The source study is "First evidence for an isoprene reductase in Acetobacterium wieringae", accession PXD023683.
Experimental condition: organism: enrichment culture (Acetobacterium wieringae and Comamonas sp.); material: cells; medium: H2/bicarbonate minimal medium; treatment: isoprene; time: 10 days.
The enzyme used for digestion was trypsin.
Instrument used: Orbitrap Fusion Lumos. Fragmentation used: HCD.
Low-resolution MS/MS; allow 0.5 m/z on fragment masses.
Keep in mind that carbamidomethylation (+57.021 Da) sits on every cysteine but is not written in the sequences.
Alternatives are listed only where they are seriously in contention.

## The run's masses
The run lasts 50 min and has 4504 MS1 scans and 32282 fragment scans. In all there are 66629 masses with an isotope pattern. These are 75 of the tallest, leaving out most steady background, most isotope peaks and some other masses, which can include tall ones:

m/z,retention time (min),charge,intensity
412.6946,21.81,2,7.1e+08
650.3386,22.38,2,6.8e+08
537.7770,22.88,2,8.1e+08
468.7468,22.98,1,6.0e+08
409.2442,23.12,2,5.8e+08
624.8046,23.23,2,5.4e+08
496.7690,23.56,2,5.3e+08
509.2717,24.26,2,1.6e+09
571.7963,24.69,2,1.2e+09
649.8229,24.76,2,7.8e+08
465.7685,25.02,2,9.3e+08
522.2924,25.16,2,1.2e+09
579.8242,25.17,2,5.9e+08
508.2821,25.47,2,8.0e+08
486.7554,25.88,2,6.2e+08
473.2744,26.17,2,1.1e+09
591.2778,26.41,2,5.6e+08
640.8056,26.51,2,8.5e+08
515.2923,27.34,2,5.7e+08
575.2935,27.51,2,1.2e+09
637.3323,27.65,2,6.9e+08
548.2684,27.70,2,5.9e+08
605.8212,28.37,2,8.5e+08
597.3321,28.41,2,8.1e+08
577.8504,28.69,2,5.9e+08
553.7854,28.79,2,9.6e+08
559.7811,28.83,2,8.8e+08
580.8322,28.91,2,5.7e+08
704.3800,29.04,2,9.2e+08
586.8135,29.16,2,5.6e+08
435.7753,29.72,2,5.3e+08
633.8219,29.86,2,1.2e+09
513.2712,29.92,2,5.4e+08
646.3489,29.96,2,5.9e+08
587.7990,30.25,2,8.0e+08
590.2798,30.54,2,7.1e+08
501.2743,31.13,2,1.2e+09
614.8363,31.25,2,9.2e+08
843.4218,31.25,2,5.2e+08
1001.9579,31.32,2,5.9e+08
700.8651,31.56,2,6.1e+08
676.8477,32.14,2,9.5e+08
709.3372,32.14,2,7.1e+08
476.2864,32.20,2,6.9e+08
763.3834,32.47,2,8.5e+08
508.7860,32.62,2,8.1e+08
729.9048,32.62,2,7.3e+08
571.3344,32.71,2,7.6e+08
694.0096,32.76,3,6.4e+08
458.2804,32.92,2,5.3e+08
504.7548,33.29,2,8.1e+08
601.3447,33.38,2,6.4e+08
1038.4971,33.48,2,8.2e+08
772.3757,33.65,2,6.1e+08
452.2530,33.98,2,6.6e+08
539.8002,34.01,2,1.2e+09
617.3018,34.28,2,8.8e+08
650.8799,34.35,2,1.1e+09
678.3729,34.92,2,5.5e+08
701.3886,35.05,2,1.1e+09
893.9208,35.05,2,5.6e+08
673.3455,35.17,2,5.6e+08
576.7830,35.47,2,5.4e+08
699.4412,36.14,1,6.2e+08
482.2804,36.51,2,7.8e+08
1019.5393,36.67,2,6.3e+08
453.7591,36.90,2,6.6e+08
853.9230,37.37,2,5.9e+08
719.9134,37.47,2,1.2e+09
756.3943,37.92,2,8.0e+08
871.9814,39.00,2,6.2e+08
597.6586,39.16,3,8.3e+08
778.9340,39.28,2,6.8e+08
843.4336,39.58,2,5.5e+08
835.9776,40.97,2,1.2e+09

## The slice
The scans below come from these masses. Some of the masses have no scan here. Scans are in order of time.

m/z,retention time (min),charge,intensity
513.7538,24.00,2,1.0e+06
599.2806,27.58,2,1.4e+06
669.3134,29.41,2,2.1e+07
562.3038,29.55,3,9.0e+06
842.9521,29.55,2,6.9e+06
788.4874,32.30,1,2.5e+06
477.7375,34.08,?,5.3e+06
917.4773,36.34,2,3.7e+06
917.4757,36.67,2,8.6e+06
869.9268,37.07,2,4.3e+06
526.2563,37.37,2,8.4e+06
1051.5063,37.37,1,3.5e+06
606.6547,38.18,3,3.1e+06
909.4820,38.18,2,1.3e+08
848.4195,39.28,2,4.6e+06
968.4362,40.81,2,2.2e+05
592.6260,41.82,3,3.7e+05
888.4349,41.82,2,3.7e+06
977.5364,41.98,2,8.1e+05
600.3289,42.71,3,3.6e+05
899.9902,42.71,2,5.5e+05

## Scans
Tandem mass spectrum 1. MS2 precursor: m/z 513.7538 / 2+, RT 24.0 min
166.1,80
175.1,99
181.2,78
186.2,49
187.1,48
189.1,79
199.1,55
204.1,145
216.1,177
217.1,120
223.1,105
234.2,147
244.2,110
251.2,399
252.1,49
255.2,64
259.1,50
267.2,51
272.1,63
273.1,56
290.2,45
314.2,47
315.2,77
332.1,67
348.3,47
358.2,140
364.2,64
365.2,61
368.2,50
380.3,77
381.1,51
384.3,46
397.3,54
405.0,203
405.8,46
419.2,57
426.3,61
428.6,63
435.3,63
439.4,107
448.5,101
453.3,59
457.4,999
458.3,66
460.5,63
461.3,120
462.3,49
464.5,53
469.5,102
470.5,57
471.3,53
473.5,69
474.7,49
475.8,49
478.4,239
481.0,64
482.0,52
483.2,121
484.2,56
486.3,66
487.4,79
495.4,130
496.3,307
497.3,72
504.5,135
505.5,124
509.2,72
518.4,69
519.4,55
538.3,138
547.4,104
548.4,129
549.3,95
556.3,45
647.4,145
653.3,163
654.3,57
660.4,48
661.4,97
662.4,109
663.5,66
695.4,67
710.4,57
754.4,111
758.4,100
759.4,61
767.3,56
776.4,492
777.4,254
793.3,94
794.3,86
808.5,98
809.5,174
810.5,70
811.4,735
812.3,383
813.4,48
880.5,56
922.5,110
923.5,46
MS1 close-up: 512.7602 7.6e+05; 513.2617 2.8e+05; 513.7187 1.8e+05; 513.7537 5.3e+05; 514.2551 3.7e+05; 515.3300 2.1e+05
Peaks accounted for: y2+ +GK at 204.1, y3+ +Q at 332.1, y4+ +W at 518.4, y5+ +E at 647.4, y6+ +E at 776.4, y7++ +H at 457.4, b2+ +LH at 251.2, b3+ +E at 380.3, b4+ +E at 509.2, b5+ +W at 695.4, b7+ +QG at 880.5, y3-H2O+ at 314.2, y6-H2O+ at 758.4, a2+ at 223.1, y6+ M+1 at 777.4
Potential peptides: {"LHEEWQGK": "confident"}

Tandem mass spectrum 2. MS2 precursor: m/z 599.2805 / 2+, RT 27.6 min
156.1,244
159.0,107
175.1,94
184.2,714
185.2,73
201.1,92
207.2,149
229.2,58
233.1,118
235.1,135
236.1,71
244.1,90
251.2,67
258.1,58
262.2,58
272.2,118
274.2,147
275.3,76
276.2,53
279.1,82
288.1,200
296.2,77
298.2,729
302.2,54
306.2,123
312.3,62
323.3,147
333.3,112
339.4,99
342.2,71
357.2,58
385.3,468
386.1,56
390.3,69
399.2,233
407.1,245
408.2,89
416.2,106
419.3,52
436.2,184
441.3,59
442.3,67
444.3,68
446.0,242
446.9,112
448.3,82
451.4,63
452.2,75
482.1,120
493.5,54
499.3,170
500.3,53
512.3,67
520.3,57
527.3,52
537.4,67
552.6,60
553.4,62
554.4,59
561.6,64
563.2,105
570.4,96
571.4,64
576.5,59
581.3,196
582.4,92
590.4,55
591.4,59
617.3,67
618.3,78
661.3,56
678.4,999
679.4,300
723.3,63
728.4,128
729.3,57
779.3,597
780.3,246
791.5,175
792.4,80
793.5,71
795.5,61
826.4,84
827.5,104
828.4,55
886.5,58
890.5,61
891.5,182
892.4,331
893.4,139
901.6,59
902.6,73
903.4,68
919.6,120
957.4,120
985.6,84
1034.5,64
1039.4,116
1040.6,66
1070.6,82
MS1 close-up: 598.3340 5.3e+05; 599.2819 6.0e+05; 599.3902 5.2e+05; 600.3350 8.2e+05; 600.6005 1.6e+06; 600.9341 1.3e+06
Peaks accounted for: y1+ +R at 175.1, y3+ +NY at 452.2, y4+ +E at 581.3, y5+ +P at 678.4, y6+ +L at 791.5, y7+ +Q at 919.6, y8+ +D at 1034.5, b2+ +YD at 279.1, b3+ +Q at 407.1, b4+ +L at 520.3, b5+ +P at 617.3, y4-H2O+ at 563.2, y5-NH3+ at 661.3, y7-H2O+ at 901.6, y7-NH3+ at 902.6, b3-NH3+ at 390.3, b6-H2O+ at 728.4, a2+ at 251.2, b3+ M+1 at 408.2, y4+ M+1 at 582.4, y5+ M+1 at 679.4, y6+ M+1 at 792.4
Potential peptides: {"YDQLPENYR": "confident"}

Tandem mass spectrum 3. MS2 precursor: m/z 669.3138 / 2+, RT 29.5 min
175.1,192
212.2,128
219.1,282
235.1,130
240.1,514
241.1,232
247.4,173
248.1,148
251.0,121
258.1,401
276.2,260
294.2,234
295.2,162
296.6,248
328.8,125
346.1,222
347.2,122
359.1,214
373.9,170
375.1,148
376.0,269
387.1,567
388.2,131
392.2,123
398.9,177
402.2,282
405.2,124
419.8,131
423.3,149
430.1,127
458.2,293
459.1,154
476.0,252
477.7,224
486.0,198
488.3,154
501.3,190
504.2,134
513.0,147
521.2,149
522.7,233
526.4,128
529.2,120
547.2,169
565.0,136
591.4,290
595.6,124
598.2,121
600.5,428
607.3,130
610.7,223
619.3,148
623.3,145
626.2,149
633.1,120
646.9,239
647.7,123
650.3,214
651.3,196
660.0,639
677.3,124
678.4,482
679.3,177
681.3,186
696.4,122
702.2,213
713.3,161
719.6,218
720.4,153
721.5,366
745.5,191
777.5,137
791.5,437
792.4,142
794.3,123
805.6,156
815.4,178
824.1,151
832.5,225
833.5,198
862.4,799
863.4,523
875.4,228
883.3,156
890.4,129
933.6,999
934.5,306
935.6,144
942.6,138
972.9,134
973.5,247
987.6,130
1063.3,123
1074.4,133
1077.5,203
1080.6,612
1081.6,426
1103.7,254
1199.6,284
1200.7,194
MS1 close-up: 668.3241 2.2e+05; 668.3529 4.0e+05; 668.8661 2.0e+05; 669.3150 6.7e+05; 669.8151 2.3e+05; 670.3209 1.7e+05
Peaks accounted for: y5+ at 591.4, y6+ +S at 678.4, y7+ +L at 791.5, y8+ +A at 862.4, y9+ +A at 933.6, y10+ +F at 1080.6, b2+ +EQ at 258.1, b3+ +F at 405.2, b5+ +AA at 547.2, b2-H2O+ at 240.1, b3-H2O+ at 387.1, b5-H2O+ at 529.2, b9-H2O+ at 973.5, b4-H2O+ or y4-H2O+ at 458.2, prec-H2O++ at 660.0, y6+ M+1 at 679.3, y7+ M+1 at 792.4, y8+ M+1 at 863.4, y9+ M+1 at 934.5, y10+ M+1 at 1081.6
Potential peptides: {"EQFAALSDEEAK": "confident"}

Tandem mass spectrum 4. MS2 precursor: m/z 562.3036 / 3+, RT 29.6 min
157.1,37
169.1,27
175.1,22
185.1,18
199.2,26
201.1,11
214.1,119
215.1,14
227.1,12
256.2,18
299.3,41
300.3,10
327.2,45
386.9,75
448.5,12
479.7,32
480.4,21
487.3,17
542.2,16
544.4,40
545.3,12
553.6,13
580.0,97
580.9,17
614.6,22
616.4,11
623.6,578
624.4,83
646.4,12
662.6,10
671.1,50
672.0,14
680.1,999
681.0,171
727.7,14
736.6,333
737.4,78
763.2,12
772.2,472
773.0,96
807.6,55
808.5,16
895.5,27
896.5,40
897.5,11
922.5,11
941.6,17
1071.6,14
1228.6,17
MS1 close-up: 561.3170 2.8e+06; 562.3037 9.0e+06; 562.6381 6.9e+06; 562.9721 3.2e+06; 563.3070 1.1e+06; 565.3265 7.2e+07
Peaks accounted for: y1+ +R at 175.1, y8++ at 479.7, y9++ +E at 544.4, y10++ +A at 580.0, y11++ +S at 623.6, y12++ +L at 680.1, y13++ +I at 736.6, y14++ +A at 772.2, y15++ +A at 807.6, b3+ +AAA at 214.1, b4+ +I at 327.2, y1-H2O+ at 157.1, b10-H2O+ at 895.5, a4+ at 299.3
Potential peptides: {"AAAILSAEADREAQIR": "confident"}

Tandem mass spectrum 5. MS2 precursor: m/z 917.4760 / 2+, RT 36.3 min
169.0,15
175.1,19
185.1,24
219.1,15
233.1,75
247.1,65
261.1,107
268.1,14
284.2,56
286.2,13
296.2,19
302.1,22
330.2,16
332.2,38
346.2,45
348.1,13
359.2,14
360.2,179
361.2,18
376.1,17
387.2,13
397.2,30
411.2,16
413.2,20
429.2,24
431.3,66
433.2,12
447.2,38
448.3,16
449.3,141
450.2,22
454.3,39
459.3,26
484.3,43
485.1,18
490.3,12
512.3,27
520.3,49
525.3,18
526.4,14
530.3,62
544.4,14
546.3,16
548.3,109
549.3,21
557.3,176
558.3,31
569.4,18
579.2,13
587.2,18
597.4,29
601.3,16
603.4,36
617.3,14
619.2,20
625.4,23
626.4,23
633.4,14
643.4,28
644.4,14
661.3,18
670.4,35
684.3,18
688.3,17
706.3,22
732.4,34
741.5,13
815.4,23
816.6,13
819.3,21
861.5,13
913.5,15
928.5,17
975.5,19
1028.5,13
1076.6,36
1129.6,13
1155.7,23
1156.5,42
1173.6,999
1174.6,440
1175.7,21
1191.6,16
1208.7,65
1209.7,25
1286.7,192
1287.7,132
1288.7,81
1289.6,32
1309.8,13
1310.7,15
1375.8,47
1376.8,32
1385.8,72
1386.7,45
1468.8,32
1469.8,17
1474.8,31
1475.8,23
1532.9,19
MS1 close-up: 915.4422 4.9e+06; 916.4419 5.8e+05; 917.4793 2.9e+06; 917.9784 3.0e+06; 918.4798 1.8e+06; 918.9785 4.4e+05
Peaks accounted for: y5+ at 603.4, y6+ +E at 732.4, y7+ +E at 861.5, y9+ +TN at 1076.6, y10+ +P at 1173.6, y11+ +I at 1286.7, y12+ +V at 1385.8, b3+ +TTV at 302.1, b4+ +M(+15.99) at 449.3, b5+ +V at 548.3, y10-H2O+ at 1155.7, y10-NH3+ at 1156.5, b2-H2O+ at 185.1, b3-H2O+ at 284.2, b4-H2O+ at 431.3, b5-H2O+ at 530.3, b6-H2O+ at 643.4, a5+ at 520.3, b4+ M+1 at 450.2, b5+ M+1 at 549.3, b6-H2O+ M+1 at 644.4, y10+ M+1 at 1174.6, y11+ M+1 at 1287.7, y12+ M+1 at 1386.7
Potential peptides: {"TTVM(+15.99)VIPTNEELMIAR": "confident"}

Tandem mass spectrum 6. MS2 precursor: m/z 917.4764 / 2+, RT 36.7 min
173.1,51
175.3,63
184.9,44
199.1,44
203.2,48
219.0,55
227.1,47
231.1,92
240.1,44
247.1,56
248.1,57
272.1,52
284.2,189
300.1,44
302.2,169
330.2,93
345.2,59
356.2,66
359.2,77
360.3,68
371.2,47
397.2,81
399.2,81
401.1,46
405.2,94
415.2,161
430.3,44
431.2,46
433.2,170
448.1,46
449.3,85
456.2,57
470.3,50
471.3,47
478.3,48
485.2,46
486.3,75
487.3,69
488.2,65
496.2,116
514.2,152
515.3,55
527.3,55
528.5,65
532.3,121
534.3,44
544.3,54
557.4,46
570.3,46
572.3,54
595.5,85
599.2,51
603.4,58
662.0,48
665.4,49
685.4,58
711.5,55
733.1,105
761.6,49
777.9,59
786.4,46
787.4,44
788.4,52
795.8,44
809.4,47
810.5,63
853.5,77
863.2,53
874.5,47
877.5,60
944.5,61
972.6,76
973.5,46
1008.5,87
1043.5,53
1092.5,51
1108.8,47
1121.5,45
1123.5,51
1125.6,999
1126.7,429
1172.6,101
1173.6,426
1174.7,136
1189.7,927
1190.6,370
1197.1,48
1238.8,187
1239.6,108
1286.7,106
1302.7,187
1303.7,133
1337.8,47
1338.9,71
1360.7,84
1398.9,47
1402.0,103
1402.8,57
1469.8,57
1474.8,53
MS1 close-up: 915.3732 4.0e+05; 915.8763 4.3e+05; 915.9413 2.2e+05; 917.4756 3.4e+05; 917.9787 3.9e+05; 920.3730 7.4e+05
Peaks accounted for: y3+ +IAR at 359.2, y7+ at 877.5, y8++ +N at 496.2, y9+ +T at 1092.5, y10+ +P at 1189.7, y10++ at 595.5, y11+ +I at 1302.7, b2+ +TT at 203.2, b3+ +V at 302.2, b4+ +M at 433.2, b5+ +V at 532.3, y10-NH3+ at 1172.6, b3-H2O+ at 284.2, b4-H2O+ at 415.2, b5-H2O+ at 514.2, a4+ at 405.2, b5-H2O+ M+1 at 515.3, y10+ M+1 at 1190.6, y11+ M+1 at 1303.7
Potential peptides: {"TTVMVIPTNEELM(+15.99)IAR": "confident"}

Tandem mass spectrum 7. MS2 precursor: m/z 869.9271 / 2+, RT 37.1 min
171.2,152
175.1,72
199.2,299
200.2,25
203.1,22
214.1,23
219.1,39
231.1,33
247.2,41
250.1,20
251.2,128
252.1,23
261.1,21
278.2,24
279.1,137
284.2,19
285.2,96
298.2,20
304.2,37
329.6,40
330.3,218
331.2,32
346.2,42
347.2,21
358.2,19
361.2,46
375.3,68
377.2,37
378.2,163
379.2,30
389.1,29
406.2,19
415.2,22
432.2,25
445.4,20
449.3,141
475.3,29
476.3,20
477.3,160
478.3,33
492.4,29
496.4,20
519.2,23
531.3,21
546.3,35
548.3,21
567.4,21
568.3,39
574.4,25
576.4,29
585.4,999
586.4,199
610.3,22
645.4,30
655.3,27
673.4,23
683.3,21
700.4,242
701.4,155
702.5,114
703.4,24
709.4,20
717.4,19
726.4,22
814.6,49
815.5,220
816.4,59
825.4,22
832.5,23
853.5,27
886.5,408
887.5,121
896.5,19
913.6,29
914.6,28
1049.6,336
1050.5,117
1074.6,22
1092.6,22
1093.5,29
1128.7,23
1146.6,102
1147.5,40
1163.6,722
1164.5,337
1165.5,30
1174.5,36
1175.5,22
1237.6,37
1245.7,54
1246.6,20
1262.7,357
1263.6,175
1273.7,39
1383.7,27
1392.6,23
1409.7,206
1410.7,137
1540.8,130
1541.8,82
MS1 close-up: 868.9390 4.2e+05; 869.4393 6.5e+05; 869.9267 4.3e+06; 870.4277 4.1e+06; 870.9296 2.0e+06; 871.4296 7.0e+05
Peaks accounted for: y1+ +R at 175.1, y2+ +E at 304.2, y3+ +A at 375.3, y5+ +PI at 585.4, y6+ +D at 700.4, y7+ +D at 815.5, y8+ +A at 886.5, y9+ +Y at 1049.6, y10+ +N at 1163.6, y11+ +V at 1262.7, y12+ +F at 1409.7, y13+ +M at 1540.8, b2+ +VV at 199.2, b3+ +M at 330.3, b4+ +F at 477.3, b5+ +V at 576.4, b7+ +NY at 853.5, y3-NH3+ at 358.2, y5-H2O+ at 567.4, y5-NH3+ at 568.3, y6-NH3+ at 683.3, y10-NH3+ at 1146.6, y11-NH3+ at 1245.7, y12-NH3+ at 1392.6, b6-NH3+ at 673.4, a2+ at 171.2, a4+ at 449.3, a5+ at 548.3, b4+ M+1 at 478.3, y5+ M+1 at 586.4, y7+ M+1 at 816.4, y8+ M+1 at 887.5, y9+ M+1 at 1050.5, y10-NH3+ M+1 at 1147.5, y10+ M+1 at 1164.5, y11-NH3+ M+1 at 1246.6, y11+ M+1 at 1263.6, y12+ M+1 at 1410.7, y13+ M+1 at 1541.8
Potential peptides: {"VVMFVNYADDPIAER": "confident"}

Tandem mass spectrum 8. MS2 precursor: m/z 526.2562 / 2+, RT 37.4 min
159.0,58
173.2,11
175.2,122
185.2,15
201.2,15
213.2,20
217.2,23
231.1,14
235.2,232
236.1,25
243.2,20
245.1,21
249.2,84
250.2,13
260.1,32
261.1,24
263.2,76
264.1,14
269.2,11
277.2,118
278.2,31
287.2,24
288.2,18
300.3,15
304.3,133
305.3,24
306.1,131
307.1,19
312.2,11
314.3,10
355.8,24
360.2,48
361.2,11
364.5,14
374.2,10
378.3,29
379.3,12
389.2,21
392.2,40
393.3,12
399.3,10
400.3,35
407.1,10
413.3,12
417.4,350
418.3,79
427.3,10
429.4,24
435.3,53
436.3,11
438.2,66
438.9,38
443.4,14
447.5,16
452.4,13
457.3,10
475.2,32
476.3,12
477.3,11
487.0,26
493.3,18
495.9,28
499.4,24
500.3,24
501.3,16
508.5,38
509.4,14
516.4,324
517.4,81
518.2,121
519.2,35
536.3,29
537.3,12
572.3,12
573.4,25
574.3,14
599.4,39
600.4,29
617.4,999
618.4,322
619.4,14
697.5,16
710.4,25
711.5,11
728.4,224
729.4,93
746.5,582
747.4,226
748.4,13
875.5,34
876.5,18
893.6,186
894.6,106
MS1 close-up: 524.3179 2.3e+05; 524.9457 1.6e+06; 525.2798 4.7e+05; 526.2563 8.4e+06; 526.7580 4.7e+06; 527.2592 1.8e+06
Peaks accounted for: y1+ +R at 175.2, y2+ +E at 304.3, y3+ +L at 417.4, y4+ +V at 516.4, y5+ +T at 617.4, y6+ +E at 746.5, y7+ +F at 893.6, b1+ +(+43.01)-D at 159.0, b2+ +F at 306.1, b3+ +E at 435.3, b4+ +T at 536.3, y2-NH3+ at 287.2, y3-NH3+ at 400.3, y4-NH3+ at 499.4, y5-H2O+ at 599.4, y6-H2O+ at 728.4, y7-H2O+ at 875.5, b4-H2O+ at 518.2, y3+ M+1 at 418.3, b3+ M+1 at 436.3, b4-H2O+ M+1 at 519.2, b4+ M+1 at 537.3, y5+ M+1 at 618.4, y6+ M+1 at 747.4, y7+ M+1 at 894.6
Potential peptides: {"(+43.01)-DFETVLER": "probable"}

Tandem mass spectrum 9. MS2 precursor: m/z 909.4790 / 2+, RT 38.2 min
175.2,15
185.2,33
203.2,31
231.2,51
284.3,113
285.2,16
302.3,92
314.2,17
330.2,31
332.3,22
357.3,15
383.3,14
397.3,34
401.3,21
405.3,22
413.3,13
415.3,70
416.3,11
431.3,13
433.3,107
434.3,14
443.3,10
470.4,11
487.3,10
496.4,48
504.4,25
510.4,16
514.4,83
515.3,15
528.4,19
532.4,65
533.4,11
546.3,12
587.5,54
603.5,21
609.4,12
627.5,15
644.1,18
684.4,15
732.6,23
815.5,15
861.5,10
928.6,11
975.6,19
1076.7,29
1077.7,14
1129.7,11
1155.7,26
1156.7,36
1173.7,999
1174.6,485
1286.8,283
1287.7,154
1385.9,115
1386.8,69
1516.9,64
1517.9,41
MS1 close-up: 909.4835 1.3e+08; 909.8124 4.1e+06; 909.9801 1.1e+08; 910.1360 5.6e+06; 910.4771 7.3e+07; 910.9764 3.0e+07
Compared with scan 5, this peptide measures about 15.99 Da lighter. Shared peaks include that scan's b3+, y5+, y6+, y7+, y9+, y10+, y11+ and y12+. Shifted by that mass: that scan's b4+ to 433.3, b5+ to 532.4.
Peaks accounted for: y5+ at 603.5, y6+ +E at 732.6, y7+ +E at 861.5, y9+ +TN at 1076.7, y10+ +P at 1173.7, y10++ at 587.5, y11+ +I at 1286.8, y12+ +V at 1385.9, y13+ +M at 1516.9, b2+ +TT at 203.2, b3+ +V at 302.3, b4+ +M at 433.3, b5+ +V at 532.4, y10-H2O+ at 1155.7, y10-NH3+ at 1156.7, b2-H2O+ at 185.2, b3-H2O+ at 284.3, b4-H2O+ at 415.3, b5-H2O+ at 514.4, b6-H2O+ at 627.5, a4+ at 405.3, a5+ at 504.4, b4-H2O+ M+1 at 416.3, b4+ M+1 at 434.3, b5-H2O+ M+1 at 515.3, b5+ M+1 at 533.4, y9+ M+1 at 1077.7, y10+ M+1 at 1174.6, y11+ M+1 at 1287.7, y12+ M+1 at 1386.8, y13+ M+1 at 1517.9
Potential peptides: {"TTVMVIPTNEELMIAR": "confident"}

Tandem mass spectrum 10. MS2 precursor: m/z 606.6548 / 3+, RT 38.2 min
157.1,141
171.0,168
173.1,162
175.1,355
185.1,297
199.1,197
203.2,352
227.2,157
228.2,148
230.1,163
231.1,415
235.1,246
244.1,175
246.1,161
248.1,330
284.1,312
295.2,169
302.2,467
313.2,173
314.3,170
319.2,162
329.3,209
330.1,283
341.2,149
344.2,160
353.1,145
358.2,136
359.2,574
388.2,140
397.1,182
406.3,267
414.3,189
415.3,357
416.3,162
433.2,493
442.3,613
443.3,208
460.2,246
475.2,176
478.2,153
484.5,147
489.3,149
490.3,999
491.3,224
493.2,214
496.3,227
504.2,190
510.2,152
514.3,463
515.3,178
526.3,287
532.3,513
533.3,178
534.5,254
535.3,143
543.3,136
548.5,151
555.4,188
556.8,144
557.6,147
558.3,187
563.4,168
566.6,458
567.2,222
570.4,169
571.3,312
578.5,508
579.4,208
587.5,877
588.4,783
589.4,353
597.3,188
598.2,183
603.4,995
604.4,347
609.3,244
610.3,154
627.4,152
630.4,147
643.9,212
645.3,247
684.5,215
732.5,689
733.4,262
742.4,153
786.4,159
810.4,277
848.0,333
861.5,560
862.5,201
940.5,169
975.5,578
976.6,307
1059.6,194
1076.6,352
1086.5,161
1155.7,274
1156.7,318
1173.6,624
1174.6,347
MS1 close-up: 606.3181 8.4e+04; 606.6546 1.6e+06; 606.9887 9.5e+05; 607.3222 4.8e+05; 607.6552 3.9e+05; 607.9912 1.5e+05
The same neutral mass as scan 9, in a different charge state and at about the same time. Shared peaks include scan 9's b4+, b5+, y5+, y6+, y7+, y9+, y10+ and y10++.
Peaks accounted for: y1+ +R at 175.1, y3+ +IA at 359.2, y4+ +M at 490.3, y5+ +L at 603.4, y6+ +E at 732.5, y7+ +E at 861.5, y8+ +N at 975.5, y9+ +T at 1076.6, y10+ +P at 1173.6, y10++ at 587.5, y11++ +I at 643.9, b2+ +TT at 203.2, b3+ +V at 302.2, b4+ +M at 433.2, b5+ +V at 532.3, b6+ +I at 645.3, b7+ +P at 742.4, b10+ +TNE at 1086.5, y1-H2O+ at 157.1, y9-NH3+ at 1059.6, b2-H2O+ at 185.1, b4-H2O+ at 415.3, b5-H2O+ at 514.3, b6-H2O+ at 627.4, y4+ M+1 at 491.3, b5-H2O+ M+1 at 515.3, b5+ M+1 at 533.3, y5+ M+1 at 604.4, y6+ M+1 at 733.4, y7+ M+1 at 862.5, y8+ M+1 at 976.6, y10+ M+1 at 1174.6
Potential peptides: {"TTVMVIPTNEELMIAR": "confident"}

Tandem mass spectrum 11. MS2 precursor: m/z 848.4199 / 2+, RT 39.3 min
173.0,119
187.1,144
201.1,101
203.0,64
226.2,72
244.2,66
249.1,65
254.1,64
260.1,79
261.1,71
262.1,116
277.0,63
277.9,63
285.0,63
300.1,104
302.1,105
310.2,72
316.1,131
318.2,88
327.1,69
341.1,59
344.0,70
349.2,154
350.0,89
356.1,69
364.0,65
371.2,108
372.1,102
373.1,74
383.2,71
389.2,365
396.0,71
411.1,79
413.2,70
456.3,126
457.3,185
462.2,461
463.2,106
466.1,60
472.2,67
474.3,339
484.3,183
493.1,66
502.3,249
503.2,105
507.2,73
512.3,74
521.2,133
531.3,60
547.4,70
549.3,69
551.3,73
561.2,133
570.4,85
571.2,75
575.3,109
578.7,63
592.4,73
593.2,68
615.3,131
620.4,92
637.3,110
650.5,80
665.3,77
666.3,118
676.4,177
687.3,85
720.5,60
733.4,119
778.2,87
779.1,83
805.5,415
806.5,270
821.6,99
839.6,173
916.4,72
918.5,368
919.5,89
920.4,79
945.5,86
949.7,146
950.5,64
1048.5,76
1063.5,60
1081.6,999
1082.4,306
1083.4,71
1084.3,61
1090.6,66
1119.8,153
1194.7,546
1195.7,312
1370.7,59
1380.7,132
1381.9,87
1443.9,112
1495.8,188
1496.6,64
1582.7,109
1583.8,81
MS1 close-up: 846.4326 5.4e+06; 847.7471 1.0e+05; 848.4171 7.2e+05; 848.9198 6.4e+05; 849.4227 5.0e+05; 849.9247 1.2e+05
Peaks accounted for: y2+ +DK at 262.1, y3+ +S at 349.2, y4+ +L at 462.2, y5+ +V at 561.2, y6+ +D at 676.4, y7+ +E at 805.5, y8+ +I at 918.5, y9+ +Y at 1081.6, y10+ +I at 1194.7, y12+ +GE at 1380.7, y13+ +D at 1495.8, y14+ +S at 1582.7, b2+ +IS at 201.1, b3+ +D at 316.1, b5+ +GE at 502.3, b6+ +I at 615.3, b7+ +Y at 778.2, y2-H2O+ at 244.2, y9-H2O+ at 1063.5, b5-H2O+ at 484.3, a5+ at 474.3, prec-H2O++ at 839.6, y4+ M+1 at 463.2, b5+ M+1 at 503.2, y7+ M+1 at 806.5, y8+ M+1 at 919.5, y9+ M+1 at 1082.4, y10+ M+1 at 1195.7, y12+ M+1 at 1381.9, y13+ M+1 at 1496.6, y14+ M+1 at 1583.8
Potential peptides: {"ISDGEIYIEDVLSDK": "confident"}

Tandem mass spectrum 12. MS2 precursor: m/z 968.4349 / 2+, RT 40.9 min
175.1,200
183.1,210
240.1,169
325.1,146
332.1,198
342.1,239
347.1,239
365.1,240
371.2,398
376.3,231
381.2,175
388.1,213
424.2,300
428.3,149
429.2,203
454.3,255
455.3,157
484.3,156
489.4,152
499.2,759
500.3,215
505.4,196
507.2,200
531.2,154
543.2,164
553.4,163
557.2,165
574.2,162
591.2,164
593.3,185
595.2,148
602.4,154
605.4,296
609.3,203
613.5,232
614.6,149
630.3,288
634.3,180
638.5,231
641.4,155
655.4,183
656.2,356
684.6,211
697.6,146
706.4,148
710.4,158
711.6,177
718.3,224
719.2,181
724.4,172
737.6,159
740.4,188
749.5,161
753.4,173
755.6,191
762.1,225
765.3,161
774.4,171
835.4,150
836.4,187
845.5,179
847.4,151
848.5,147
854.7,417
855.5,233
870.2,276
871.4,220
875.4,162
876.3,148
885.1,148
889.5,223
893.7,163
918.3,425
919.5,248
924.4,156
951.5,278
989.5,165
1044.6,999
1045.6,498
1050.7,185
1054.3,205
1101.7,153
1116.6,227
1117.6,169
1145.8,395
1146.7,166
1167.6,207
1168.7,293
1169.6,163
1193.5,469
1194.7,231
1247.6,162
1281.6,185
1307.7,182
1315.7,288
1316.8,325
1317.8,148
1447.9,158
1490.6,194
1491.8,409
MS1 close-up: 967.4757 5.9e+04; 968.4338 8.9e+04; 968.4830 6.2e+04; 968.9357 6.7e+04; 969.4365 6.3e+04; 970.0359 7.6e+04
Peaks accounted for: y4+ at 376.3, y6+ +ND at 605.4, y7+ +I at 718.3, y8+ +E at 847.4, y9+ +A at 918.3, y12+ +GSM at 1193.5, b3+ +(-17.03)-QMQ at 371.2, b4+ +Q at 499.2, b5+ +M at 630.3, b4+ M+1 at 500.3, y9+ M+1 at 919.5, y12+ M+1 at 1194.7
Potential peptides: {"(-17.03)-QMQQMLGSMAEINDASAK": "probable"}

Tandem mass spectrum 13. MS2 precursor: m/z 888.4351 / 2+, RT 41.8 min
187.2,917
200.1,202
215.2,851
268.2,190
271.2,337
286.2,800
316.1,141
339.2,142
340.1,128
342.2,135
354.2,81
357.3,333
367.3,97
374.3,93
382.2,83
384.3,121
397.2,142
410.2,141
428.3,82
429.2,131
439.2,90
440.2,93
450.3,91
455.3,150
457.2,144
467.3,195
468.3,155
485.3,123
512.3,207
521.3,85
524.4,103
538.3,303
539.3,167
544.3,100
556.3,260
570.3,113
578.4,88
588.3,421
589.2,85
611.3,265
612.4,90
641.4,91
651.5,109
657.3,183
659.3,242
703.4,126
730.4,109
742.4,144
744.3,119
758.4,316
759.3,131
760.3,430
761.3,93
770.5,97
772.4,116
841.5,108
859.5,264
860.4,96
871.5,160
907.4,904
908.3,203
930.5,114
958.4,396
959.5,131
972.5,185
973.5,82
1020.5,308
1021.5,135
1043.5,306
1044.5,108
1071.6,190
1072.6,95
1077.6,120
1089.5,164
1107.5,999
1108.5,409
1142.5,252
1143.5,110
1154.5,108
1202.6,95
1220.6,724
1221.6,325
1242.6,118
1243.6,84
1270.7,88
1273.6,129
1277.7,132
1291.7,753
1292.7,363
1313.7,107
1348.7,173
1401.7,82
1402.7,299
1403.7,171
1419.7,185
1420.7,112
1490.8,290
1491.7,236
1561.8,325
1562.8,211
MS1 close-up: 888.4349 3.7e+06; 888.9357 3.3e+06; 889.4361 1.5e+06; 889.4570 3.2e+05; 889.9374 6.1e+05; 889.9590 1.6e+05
Peaks accounted for: y5+ at 588.3, y6+ +D at 703.4, y7+ +G at 760.3, y8+ +F at 907.4, y9+ +I at 1020.5, y10+ +S at 1107.5, y11+ +L at 1220.6, y12+ +A at 1291.7, y13+ +Q at 1419.7, y14+ +A at 1490.8, y15+ +A at 1561.8, b2+ +TL at 215.2, b3+ +A at 286.2, b4+ +A at 357.3, b5+ +Q at 485.3, b6+ +A at 556.3, y5-H2O+ at 570.3, y7-H2O+ at 742.4, y10-H2O+ at 1089.5, y11-H2O+ at 1202.6, y13-H2O+ at 1401.7, y13-NH3+ at 1402.7, b3-H2O+ at 268.2, b4-H2O+ at 339.2, b5-H2O+ at 467.3, b6-H2O+ at 538.3, b7-H2O+ at 651.5, a2+ at 187.2, a5+ at 457.2, a7+ at 641.4, y5+ M+1 at 589.2, y7+ M+1 at 761.3, y8+ M+1 at 908.3, y9+ M+1 at 1021.5, y10+ M+1 at 1108.5, y11+ M+1 at 1221.6, y12+ M+1 at 1292.7, y13-NH3+ M+1 at 1403.7, y13+ M+1 at 1420.7, y14+ M+1 at 1491.7, y15+ M+1 at 1562.8
Potential peptides: {"TLAAQALSIFGDHSDVM": "confident"}

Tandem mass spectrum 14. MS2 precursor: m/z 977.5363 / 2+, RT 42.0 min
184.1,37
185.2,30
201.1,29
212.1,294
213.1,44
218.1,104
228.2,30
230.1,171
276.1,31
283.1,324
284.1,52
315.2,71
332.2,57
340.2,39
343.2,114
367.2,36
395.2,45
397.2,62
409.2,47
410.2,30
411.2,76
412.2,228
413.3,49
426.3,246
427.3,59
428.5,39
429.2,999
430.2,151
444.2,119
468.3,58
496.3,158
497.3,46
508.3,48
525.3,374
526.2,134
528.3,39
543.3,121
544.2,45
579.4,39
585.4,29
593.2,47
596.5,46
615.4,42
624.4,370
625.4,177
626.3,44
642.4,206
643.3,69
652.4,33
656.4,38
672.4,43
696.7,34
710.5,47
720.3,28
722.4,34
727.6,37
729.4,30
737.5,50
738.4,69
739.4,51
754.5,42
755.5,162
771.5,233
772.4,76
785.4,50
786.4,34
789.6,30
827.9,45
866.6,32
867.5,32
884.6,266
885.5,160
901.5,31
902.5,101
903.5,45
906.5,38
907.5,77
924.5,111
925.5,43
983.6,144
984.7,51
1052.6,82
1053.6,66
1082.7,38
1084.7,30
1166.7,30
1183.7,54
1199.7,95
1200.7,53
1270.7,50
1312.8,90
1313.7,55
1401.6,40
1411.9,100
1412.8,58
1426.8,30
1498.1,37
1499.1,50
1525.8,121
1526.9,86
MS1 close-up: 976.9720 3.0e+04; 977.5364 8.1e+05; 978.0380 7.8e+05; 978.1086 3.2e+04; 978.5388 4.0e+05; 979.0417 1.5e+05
Peaks accounted for: y2+ +AQ at 218.1, y3+ +N at 332.2, y4+ +P at 429.2, y5+ +V at 528.3, y6+ +G at 585.4, y9+ +PLE at 924.5, y10+ +K at 1052.6, y11+ +F at 1199.7, y12+ +L at 1312.8, y13+ +V at 1411.9, b2+ +DN at 230.1, b3+ +I at 343.2, b4+ +T at 444.2, b5+ +V at 543.3, b6+ +V at 642.4, b7+ +L at 755.5, b8+ +F at 902.5, b13+ at 1426.8, b14+ +V at 1525.8, y2-NH3+ at 201.1, y4-H2O+ at 411.2, y4-NH3+ at 412.2, y9-H2O+ at 906.5, y9-NH3+ at 907.5, b2-H2O+ at 212.1, b4-H2O+ at 426.3, b5-H2O+ at 525.3, b6-H2O+ at 624.4, b7-H2O+ at 737.5, b7-NH3+ at 738.4, b8-H2O+ at 884.6, y4-NH3+ M+1 at 413.3, y4+ M+1 at 430.2, b5+ M+1 at 544.2, b6+ M+1 at 643.3, b8+ M+1 at 903.5, y9+ M+1 at 925.5, y10+ M+1 at 1053.6, y11+ M+1 at 1200.7, y12+ M+1 at 1313.7, y13+ M+1 at 1412.8, b14+ M+1 at 1526.9
Potential peptides: {"DNITVVLFKPLEGVPNAQ": "confident"}

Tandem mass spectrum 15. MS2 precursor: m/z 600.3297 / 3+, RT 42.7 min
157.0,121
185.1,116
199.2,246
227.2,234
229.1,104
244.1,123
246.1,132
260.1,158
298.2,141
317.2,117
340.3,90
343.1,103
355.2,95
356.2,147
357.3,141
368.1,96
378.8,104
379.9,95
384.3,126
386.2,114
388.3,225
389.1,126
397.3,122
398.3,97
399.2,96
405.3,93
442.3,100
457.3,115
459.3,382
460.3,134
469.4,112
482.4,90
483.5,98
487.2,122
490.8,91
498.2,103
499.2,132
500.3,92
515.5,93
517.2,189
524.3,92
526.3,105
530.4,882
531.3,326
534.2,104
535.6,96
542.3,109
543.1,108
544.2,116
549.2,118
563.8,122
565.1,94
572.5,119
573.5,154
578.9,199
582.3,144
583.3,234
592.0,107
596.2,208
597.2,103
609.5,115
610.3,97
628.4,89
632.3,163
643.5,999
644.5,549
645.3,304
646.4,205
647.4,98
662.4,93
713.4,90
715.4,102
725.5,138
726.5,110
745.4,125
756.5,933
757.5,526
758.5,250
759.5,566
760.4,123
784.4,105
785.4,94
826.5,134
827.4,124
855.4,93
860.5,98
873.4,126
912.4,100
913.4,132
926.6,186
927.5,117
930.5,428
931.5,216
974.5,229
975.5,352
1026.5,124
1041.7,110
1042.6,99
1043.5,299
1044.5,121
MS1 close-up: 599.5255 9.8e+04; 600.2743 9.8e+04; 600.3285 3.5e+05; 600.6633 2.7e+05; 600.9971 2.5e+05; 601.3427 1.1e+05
Peaks accounted for: y3+ +GLK at 317.2, y4+ +A at 388.3, y5+ +A at 459.3, y6+ +A at 530.4, y7+ +L at 643.5, y8+ +I at 756.5, y8++ at 378.8, y10+ +GI at 926.6, y11+ +D at 1041.7, b4+ at 517.2, b7+ +QLD at 873.4, b8+ +G at 930.5, b9+ +I at 1043.5, b10++ +I at 578.9, y5-NH3+ at 442.3, b4-H2O+ at 499.2, b7-H2O+ at 855.4, b2+ or y2+ at 260.1, y5+ M+1 at 460.3, y6+ M+1 at 531.3, y7+ M+1 at 644.5, y8+ M+1 at 757.5, y10+ M+1 at 927.5, b8+ M+1 at 931.5, b9+ M+1 at 1044.5
Potential peptides: {"MQEQQLDGIILAAAGLK": "confident"}

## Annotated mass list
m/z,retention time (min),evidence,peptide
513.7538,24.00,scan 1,LHEEWQGK
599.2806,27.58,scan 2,YDQLPENYR
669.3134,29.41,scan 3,EQFAALSDEEAK
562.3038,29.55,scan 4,AAAILSAEADREAQIR
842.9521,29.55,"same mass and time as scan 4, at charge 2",AAAILSAEADREAQIR
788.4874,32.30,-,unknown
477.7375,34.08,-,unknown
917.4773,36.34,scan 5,TTVM(+15.99)VIPTNEELMIAR
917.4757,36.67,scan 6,TTVMVIPTNEELM(+15.99)IAR
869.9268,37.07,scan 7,VVMFVNYADDPIAER
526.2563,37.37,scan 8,(+43.01)-DFETVLER
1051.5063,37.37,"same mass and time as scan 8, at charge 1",(+43.01)-DFETVLER
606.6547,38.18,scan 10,TTVMVIPTNEELMIAR
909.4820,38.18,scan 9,TTVMVIPTNEELMIAR
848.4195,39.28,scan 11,ISDGEIYIEDVLSDK
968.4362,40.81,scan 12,(-17.03)-QMQQMLGSMAEINDASAK
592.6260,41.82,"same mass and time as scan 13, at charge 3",TLAAQALSIFGDHSDVM
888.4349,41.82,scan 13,TLAAQALSIFGDHSDVM
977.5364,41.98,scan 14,DNITVVLFKPLEGVPNAQ
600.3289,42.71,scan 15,MQEQQLDGIILAAAGLK
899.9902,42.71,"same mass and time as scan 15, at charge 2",MQEQQLDGIILAAAGLK